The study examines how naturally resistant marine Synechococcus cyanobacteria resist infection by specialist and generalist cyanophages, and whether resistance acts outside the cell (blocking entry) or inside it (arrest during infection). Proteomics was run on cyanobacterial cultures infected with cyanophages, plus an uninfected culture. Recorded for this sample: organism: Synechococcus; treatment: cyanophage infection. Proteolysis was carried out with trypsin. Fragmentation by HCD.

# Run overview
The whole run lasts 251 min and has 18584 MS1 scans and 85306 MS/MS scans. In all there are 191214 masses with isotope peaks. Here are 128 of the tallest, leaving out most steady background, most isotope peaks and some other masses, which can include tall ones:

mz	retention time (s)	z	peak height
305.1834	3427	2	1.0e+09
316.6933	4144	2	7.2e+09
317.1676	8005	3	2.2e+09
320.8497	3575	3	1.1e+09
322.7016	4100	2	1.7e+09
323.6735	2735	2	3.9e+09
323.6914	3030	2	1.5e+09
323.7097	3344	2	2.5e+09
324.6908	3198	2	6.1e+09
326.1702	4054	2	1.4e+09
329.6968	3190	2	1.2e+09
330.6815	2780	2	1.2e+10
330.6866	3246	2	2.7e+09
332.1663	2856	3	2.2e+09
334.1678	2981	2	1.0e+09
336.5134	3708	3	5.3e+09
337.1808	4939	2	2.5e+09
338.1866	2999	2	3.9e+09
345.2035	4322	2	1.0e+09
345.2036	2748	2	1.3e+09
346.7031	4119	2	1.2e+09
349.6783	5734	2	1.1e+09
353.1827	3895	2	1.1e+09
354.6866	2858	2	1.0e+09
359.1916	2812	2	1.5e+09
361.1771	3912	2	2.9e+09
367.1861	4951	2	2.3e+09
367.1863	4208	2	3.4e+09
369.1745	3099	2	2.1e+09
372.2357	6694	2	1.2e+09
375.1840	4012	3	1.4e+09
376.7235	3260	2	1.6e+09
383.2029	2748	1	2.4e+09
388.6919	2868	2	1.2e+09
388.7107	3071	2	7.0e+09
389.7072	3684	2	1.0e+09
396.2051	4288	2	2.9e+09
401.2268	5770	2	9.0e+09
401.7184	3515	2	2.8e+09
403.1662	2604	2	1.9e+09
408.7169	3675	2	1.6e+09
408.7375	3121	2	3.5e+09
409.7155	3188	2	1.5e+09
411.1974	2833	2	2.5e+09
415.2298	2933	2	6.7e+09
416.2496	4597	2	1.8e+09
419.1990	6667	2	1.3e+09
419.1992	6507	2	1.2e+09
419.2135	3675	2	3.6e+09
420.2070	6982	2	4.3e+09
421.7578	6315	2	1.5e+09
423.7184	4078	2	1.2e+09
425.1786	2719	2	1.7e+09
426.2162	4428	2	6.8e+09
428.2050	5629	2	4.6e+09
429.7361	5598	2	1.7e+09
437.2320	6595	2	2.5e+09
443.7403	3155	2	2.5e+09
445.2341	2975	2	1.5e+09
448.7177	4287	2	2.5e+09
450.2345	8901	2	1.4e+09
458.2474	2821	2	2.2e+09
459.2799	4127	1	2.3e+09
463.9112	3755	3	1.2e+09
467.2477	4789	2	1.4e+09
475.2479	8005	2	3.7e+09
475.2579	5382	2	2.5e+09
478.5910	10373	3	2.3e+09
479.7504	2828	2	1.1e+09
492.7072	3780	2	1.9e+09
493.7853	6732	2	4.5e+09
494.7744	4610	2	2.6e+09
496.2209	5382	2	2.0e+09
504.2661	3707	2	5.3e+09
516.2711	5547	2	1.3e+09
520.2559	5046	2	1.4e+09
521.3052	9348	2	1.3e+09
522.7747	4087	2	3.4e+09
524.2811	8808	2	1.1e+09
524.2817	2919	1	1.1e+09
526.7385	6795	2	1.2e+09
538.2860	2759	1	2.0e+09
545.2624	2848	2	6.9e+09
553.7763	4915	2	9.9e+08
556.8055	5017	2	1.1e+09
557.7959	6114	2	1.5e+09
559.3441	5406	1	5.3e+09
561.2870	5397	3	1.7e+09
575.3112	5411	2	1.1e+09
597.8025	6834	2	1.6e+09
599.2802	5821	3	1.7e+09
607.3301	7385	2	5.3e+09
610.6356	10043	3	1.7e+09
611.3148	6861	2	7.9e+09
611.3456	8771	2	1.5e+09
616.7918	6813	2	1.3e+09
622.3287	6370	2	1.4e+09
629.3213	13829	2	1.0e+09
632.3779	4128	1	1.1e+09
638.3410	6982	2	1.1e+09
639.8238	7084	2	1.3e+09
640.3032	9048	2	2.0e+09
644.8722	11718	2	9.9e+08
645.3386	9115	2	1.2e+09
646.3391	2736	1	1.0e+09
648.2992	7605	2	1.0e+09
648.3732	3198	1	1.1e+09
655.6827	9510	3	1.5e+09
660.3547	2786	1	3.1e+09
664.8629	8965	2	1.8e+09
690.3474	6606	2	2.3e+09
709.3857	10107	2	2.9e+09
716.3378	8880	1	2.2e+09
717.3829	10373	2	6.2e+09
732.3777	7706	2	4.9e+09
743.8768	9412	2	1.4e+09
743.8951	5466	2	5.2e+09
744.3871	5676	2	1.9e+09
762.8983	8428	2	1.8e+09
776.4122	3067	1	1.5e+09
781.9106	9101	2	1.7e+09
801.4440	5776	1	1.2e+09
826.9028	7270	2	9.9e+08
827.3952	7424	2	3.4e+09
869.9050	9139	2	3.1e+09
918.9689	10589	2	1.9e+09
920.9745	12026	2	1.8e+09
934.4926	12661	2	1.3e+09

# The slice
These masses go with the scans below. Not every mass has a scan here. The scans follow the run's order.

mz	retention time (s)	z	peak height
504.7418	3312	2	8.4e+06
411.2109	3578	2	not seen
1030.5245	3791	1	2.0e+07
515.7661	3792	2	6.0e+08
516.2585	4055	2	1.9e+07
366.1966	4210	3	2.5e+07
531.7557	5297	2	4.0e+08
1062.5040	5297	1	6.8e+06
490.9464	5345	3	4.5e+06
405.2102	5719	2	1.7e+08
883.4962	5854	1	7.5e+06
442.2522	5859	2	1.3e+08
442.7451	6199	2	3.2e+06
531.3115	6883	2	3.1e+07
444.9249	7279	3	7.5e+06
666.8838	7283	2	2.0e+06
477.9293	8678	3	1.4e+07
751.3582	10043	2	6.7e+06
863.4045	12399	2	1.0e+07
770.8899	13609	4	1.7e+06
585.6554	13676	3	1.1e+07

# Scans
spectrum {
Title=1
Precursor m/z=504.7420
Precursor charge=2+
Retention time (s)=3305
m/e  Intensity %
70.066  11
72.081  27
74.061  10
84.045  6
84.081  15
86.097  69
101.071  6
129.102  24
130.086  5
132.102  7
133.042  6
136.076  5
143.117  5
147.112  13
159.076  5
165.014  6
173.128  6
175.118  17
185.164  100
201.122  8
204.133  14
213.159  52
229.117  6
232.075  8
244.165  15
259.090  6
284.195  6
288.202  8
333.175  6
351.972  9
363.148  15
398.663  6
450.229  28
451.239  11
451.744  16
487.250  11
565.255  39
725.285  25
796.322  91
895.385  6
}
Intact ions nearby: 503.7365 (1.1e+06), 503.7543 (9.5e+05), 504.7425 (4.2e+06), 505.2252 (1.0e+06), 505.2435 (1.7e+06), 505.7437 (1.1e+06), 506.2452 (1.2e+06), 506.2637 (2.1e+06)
Candidate: LVAC(cam)N(deam)STSR, probability 99%
Peak annotations: 72.08 is Imm-V; 74.06 is Imm-T; 86.10 is Imm-L/I; 133.04 is Imm-C(cam); 175.12 is y1; 185.16 is a2; 213.16 is b2; 232.08 is internal-AC(cam); 284.20 is b3; 363.15 is y6++; 398.66 is y7++; 450.23 is y4; 565.26 is y5; 725.29 is y6; 796.32 is y7; 895.39 is y8

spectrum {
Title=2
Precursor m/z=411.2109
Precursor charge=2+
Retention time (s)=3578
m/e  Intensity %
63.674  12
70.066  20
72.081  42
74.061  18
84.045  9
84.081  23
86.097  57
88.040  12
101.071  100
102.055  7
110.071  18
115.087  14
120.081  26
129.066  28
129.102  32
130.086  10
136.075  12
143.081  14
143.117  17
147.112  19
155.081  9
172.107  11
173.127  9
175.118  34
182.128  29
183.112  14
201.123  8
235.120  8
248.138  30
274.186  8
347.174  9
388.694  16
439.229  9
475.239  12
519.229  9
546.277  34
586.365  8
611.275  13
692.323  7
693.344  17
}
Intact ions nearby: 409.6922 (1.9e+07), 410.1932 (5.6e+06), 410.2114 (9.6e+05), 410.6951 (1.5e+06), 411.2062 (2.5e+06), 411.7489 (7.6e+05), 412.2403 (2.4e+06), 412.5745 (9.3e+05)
Candidate: unidentified

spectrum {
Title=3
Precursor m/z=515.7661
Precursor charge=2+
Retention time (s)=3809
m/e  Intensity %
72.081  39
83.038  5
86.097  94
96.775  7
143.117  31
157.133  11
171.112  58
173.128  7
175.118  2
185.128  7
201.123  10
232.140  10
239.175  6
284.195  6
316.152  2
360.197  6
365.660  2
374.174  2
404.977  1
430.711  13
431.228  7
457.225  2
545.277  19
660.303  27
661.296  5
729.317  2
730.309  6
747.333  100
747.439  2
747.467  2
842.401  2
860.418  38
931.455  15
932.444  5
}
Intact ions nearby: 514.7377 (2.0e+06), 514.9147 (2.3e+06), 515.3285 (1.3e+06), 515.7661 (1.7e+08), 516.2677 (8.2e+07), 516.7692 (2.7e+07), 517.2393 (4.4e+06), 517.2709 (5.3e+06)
Candidate: VAISDNAQGR, probability 99%
Peak annotations: 72.08 is Imm-V; 86.10 is Imm-L/I; 143.12 is a2; 157.13 is internal-AI-CO; 171.11 is b2; 173.13 is internal-IS-CO; 175.12 is y1; 185.13 is internal-AI; 201.12 is internal-IS; 232.14 is y2; 284.20 is b3; 360.20 is y3; 365.66 is y7-NH3++; 374.17 is y7++; 430.71 is y8++; 457.23 is y9-H2O++; 545.28 is y5; 660.30 is y6; 729.32 is y7-H2O; 730.31 is y7-NH3; 747.33 is y7; 842.40 is y8-H2O; 860.42 is y8; 931.46 is y9

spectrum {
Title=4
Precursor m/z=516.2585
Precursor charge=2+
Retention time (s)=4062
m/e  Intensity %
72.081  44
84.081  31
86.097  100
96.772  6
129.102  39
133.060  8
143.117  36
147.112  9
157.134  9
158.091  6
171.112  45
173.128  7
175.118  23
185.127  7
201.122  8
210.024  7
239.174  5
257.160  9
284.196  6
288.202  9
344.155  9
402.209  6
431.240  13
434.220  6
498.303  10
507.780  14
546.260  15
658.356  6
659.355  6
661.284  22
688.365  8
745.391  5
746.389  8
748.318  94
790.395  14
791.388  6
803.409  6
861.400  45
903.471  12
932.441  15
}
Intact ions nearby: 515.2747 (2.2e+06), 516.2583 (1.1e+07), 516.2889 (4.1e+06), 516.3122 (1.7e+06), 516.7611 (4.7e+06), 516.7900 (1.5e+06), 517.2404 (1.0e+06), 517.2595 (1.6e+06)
Compared with scan 3, the neutral mass is about 0.98 Da heavier. Shared peaks include that scan's b2, b3 and y1. Shifted by that mass: that scan's y5 to 546.26, y6 to 661.28, y7 to 748.32, y8 to 861.40, y9 to 932.44.
Candidate: VAISDN(deam)AQGR, probability 95%
Peak annotations: 72.08 is Imm-V; 86.10 is Imm-L/I; 143.12 is a2; 157.13 is internal-AI-CO; 158.09 is y1-NH3; 171.11 is b2; 173.13 is internal-IS-CO; 175.12 is y1; 185.13 is internal-AI; 201.12 is internal-IS; 284.20 is b3; 546.26 is y5; 661.28 is y6; 748.32 is y7; 861.40 is y8; 932.44 is y9

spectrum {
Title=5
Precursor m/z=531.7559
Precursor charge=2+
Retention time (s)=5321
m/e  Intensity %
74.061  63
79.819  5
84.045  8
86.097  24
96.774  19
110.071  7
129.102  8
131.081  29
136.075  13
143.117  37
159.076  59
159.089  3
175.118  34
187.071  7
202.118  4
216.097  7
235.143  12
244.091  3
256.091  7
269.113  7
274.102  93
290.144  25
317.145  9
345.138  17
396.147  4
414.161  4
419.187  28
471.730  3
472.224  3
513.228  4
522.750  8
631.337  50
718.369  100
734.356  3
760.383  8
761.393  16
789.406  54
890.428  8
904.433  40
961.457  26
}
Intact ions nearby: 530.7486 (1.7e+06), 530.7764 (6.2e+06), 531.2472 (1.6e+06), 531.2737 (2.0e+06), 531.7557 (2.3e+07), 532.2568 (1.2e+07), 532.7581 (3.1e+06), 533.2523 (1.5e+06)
Candidate: TGDASVLEDR, probability 99%
Peak annotations: 74.06 is a1; 84.05 is Imm-E-H2O; 86.10 is Imm-L/I; 131.08 is a2; 159.08 is b2; 175.12 is y1; 187.07 is internal-DA; 244.09 is internal-GDA; 256.09 is b3-H2O; 274.10 is b3; 290.14 is y2; 317.15 is a4; 345.14 is b4; 414.16 is b5-H2O; 419.19 is y3; 472.22 is y9-H2O++; 513.23 is b6-H2O; 522.75 is prec-H2O++; 631.34 is y5; 718.37 is y6; 789.41 is y7; 904.43 is y8; 961.46 is y9

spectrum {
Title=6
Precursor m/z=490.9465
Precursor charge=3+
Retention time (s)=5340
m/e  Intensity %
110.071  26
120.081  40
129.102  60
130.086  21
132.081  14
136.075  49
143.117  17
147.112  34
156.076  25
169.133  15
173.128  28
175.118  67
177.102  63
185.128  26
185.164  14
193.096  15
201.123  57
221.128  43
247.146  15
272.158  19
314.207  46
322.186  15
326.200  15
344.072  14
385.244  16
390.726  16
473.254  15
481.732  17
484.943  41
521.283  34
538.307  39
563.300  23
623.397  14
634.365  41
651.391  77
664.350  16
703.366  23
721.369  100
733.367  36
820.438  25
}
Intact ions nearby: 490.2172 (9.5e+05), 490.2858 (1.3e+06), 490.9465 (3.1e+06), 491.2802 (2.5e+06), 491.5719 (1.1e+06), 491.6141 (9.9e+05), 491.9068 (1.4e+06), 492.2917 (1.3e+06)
Candidate: QGRPVLVGTTSVEK, probability 90%
Peak annotations: 129.10 is y1-H2O; 130.09 is y1-NH3; 147.11 is y1; 326.20 is b6++; 484.94 is prec-H2O+++; 521.28 is b5-NH3; 538.31 is b5; 563.30 is y5; 623.40 is a6; 634.37 is b6-NH3; 651.39 is b6; 664.35 is y6; 703.37 is y7-H2O; 721.37 is y7; 820.44 is y8

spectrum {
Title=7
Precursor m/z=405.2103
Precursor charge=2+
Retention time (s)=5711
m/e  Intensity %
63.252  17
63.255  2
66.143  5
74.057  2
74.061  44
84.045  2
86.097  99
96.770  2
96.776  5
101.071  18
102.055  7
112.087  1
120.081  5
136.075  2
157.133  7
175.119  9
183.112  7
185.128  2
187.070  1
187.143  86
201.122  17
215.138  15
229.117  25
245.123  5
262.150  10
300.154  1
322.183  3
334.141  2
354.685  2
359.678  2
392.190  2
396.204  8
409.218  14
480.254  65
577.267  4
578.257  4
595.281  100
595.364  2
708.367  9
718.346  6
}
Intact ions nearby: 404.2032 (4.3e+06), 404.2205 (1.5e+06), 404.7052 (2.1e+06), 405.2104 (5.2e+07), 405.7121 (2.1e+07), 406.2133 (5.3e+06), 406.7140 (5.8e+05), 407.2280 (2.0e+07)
Candidate: TLADAYR, probability 80%
Peak annotations: 74.06 is a1; 86.10 is Imm-L/I; 112.09 is Imm-R-NH3; 136.08 is Imm-Y; 157.13 is internal-LA-CO; 175.12 is y1; 185.13 is internal-LA; 187.07 is internal-AD; 187.14 is a2; 215.14 is b2; 300.15 is internal-LAD; 354.69 is y6++; 392.19 is y3-NH3; 396.20 is prec-H2O++; 409.22 is y3; 577.27 is y5-H2O; 578.26 is y5-NH3; 595.28 is y5; 708.37 is y6

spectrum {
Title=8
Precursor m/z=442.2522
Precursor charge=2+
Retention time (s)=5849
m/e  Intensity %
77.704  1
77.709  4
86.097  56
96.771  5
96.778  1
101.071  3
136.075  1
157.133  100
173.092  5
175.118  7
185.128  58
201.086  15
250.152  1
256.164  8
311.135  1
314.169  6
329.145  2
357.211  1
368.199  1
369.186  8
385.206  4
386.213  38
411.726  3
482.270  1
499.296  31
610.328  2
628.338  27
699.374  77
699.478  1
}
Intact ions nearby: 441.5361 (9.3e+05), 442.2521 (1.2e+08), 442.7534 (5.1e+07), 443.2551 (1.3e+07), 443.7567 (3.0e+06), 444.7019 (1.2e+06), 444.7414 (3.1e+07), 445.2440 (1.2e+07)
Candidate: ALAELPNR, probability 99%
Peak annotations: 86.10 is Imm-L/I; 157.13 is a2; 173.09 is internal-AE-CO; 175.12 is y1; 185.13 is b2; 201.09 is internal-AE; 250.15 is y4++; 256.16 is b3; 314.17 is internal-LAE; 357.21 is a4; 369.19 is y3-NH3; 385.21 is b4; 386.21 is y3; 482.27 is y4-NH3; 499.30 is y4; 610.33 is y5-H2O; 628.34 is y5; 699.37 is y6

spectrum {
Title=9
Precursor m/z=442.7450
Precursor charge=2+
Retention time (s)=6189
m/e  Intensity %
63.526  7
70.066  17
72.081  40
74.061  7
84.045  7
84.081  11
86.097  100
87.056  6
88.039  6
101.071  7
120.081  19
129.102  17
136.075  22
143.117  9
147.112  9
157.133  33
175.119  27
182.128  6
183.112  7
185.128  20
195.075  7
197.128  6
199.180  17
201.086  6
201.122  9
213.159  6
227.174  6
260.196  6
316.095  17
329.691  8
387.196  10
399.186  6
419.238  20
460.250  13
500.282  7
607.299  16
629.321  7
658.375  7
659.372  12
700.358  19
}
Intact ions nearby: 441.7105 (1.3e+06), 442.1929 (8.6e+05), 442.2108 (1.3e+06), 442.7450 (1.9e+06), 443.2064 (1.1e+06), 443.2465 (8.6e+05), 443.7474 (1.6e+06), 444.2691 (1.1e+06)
Relative to scan 8, the neutral mass is about 0.99 Da heavier. Shared peaks include scan 8's b2 and y1. Shifted by that mass: that scan's y3 to 387.20, y4 to 500.28, y5 to 629.32, y6 to 700.36.
Candidate: ALAELPN(deam)R, probability 98%
Peak annotations: 70.07 is Imm-P; 84.05 is Imm-E-H2O; 86.10 is Imm-L/I; 157.13 is a2; 175.12 is y1; 185.13 is b2; 201.09 is internal-AE; 387.20 is y3; 500.28 is y4; 629.32 is y5; 700.36 is y6

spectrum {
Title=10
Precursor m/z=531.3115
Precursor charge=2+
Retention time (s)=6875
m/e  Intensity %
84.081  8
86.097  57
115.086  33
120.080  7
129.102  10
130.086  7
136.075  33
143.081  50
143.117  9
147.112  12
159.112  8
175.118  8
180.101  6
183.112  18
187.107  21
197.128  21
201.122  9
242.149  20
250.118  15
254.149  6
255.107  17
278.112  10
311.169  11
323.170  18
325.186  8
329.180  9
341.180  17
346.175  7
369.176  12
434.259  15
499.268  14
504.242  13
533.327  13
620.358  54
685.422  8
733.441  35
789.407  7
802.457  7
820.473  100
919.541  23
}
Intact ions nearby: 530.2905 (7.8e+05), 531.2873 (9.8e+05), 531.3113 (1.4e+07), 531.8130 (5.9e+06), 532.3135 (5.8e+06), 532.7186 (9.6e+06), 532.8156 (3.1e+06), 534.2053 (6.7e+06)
Candidate: AAVSLSVSTVK, probability 99%
Peak annotations: 84.08 is Imm-K-NH3; 86.10 is Imm-L/I; 115.09 is a2; 129.10 is y1-H2O; 130.09 is y1-NH3; 143.08 is b2; 147.11 is y1; 159.11 is internal-VS-CO; 183.11 is internal-SL-H2O; 187.11 is internal-VS; 201.12 is internal-SL; 242.15 is b3; 311.17 is b4-H2O; 329.18 is b4; 434.26 is y4; 533.33 is y5; 620.36 is y6; 733.44 is y7; 802.46 is y8-H2O; 820.47 is y8; 919.54 is y9

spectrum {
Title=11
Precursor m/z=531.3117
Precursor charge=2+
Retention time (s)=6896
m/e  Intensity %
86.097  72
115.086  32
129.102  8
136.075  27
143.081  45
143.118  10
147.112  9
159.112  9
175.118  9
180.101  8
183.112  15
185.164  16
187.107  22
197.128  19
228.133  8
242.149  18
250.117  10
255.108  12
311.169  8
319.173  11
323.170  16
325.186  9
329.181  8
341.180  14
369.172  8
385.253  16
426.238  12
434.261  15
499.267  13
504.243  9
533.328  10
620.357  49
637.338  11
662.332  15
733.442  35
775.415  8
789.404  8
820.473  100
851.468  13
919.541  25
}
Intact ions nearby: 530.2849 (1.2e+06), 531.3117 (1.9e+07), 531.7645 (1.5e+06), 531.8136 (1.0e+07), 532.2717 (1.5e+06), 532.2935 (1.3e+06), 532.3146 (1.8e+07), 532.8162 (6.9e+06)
Same precursor as scan 10 and at about the same time. Recurring here: that scan's b4, y1, y4, y5, y6, y7, y8 and y9.
Candidate: AAVSLSVSTVK, probability 99%
Peak annotations: 86.10 is Imm-L/I; 115.09 is a2; 129.10 is y1-H2O; 143.08 is b2; 147.11 is y1; 159.11 is internal-VS-CO; 187.11 is internal-VS; 242.15 is b3; 311.17 is b4-H2O; 329.18 is b4; 434.26 is y4; 533.33 is y5; 620.36 is y6; 733.44 is y7; 820.47 is y8; 919.54 is y9

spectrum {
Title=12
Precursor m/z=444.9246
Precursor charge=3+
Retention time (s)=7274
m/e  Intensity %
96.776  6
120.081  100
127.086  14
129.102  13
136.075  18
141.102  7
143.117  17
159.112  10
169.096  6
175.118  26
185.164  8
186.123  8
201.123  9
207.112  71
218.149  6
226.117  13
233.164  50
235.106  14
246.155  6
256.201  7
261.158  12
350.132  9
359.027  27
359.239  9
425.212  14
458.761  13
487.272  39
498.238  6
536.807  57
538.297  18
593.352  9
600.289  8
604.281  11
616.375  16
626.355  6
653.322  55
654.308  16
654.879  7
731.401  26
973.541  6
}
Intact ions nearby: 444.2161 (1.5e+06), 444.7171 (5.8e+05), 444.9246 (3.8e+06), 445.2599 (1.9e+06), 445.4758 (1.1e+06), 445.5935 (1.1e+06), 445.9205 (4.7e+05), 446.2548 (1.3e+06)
Candidate: FLVGK(cam)DGTVIAR, probability 90%
Peak annotations: 120.08 is Imm-F; 175.12 is y1; 201.12 is internal-TV; 233.16 is a2; 246.16 is y2; 261.16 is b2; 359.24 is y3; 458.76 is y8++; 487.27 is y9++; 536.81 is y10++; 593.35 is y11++; 616.38 is y6; 731.40 is y7; 973.54 is y9

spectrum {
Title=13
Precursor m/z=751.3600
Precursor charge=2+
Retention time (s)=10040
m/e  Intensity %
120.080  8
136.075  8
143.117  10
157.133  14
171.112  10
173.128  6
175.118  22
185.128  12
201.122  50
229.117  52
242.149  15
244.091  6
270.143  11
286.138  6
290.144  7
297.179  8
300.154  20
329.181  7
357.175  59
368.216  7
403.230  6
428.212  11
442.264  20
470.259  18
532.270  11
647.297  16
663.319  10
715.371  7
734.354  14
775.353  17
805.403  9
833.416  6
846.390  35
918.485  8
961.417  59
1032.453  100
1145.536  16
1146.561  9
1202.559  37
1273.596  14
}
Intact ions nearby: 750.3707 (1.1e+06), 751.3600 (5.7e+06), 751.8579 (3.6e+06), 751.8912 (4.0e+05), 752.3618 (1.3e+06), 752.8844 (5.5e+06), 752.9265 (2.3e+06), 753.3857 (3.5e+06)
Candidate: DLAGLADAQDELDR, probability 99%
Peak annotations: 143.12 is internal-GL-CO; 157.13 is internal-LA-CO; 171.11 is internal-GL; 175.12 is y1; 185.13 is internal-LA; 201.12 is a2; 229.12 is b2; 242.15 is internal-LAG; 244.09 is internal-QD; 290.14 is y2; 300.15 is b3; 329.18 is a4; 357.18 is b4; 403.23 is y3; 442.26 is a5; 470.26 is b5; 532.27 is y4; 647.30 is y5; 775.35 is y6; 846.39 is y7; 961.42 is y8; 1032.45 is y9; 1145.54 is y10; 1202.56 is y11; 1273.60 is y12

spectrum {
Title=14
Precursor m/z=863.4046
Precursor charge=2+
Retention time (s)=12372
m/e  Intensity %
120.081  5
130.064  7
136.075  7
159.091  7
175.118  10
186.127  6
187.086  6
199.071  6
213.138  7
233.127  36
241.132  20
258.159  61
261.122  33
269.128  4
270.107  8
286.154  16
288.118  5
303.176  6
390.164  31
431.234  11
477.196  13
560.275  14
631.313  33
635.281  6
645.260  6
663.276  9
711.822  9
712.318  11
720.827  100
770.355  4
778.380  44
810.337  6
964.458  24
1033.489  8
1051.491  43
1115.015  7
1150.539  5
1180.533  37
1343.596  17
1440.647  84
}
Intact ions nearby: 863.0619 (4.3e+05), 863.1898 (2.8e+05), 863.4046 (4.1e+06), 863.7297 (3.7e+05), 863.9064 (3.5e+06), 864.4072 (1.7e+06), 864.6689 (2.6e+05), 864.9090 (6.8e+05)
Candidate: not identified

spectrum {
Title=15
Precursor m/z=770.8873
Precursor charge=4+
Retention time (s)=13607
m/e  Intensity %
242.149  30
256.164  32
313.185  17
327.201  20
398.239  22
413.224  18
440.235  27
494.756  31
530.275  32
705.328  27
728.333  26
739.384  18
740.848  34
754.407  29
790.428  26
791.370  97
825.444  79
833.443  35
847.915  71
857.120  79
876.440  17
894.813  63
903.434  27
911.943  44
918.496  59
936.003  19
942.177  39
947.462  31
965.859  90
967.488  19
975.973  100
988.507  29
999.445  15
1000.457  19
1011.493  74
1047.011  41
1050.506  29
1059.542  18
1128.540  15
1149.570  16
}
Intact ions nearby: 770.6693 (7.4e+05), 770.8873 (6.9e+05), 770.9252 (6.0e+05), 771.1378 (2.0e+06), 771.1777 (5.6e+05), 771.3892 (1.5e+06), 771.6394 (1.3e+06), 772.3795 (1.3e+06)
Candidate: LQAQLAEAYAAGAQLTAMEVSSHALDQHR, probability 99%
Peak annotations: 242.15 is b2; 313.19 is b3; 440.24 is y3; 705.33 is y12++; 739.38 is y6; 740.85 is y13++; 754.41 is b7; 791.37 is y14++; 825.44 is b8; 847.92 is y15++; 876.44 is y7; 903.43 is y16-NH3++; 911.94 is y16++; 947.46 is y17++; 975.97 is y18++; 988.51 is b9; 1011.49 is y19++; 1047.01 is y20++; 1050.51 is y9; 1059.54 is b10; 1128.54 is y21++; 1149.57 is y10

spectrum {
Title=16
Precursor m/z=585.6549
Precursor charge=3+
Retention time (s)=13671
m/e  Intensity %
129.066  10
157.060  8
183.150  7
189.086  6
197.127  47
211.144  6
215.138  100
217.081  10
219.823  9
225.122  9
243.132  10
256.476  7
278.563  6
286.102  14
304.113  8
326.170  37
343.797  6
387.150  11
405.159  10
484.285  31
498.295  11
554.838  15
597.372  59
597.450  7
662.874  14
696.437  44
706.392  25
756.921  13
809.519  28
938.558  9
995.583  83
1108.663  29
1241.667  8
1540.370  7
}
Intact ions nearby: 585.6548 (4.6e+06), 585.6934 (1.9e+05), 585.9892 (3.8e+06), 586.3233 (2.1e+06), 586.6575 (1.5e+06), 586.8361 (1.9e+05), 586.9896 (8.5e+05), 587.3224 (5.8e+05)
Candidate: EITSSEIGELVLSHLK, probability 99%
Peak annotations: 189.09 is internal-TS; 215.14 is a2; 217.08 is internal-SE; 225.12 is b2-H2O; 243.13 is b2; 286.10 is internal-SSE-H2O; 304.11 is internal-SSE; 326.17 is b3-H2O; 405.16 is internal-TSSE; 484.29 is y4; 498.30 is y9++; 554.84 is y10++; 597.37 is y5; 662.87 is y12++; 696.44 is y6; 706.39 is y13++; 809.52 is y7; 938.56 is y8; 995.58 is y9; 1108.66 is y10

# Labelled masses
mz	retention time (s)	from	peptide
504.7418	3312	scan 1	LVAC(cam)N(deam)STSR
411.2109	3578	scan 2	no label
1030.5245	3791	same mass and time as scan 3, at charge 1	VAISDNAQGR
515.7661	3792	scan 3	VAISDNAQGR
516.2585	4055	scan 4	VAISDN(deam)AQGR
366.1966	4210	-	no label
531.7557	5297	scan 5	TGDASVLEDR
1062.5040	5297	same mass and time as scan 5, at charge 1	TGDASVLEDR
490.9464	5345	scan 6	QGRPVLVGTTSVEK
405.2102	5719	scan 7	TLADAYR (uncertain)
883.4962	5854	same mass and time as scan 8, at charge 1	ALAELPNR
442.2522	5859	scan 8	ALAELPNR
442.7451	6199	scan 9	ALAELPN(deam)R
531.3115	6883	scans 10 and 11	AAVSLSVSTVK
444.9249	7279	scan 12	FLVGK(cam)DGTVIAR
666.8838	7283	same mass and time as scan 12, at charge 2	FLVGK(cam)DGTVIAR
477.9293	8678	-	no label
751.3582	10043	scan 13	DLAGLADAQDELDR
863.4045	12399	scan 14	no label
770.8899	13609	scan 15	LQAQLAEAYAAGAQLTAMEVSSHALDQHR
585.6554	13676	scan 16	EITSSEIGELVLSHLK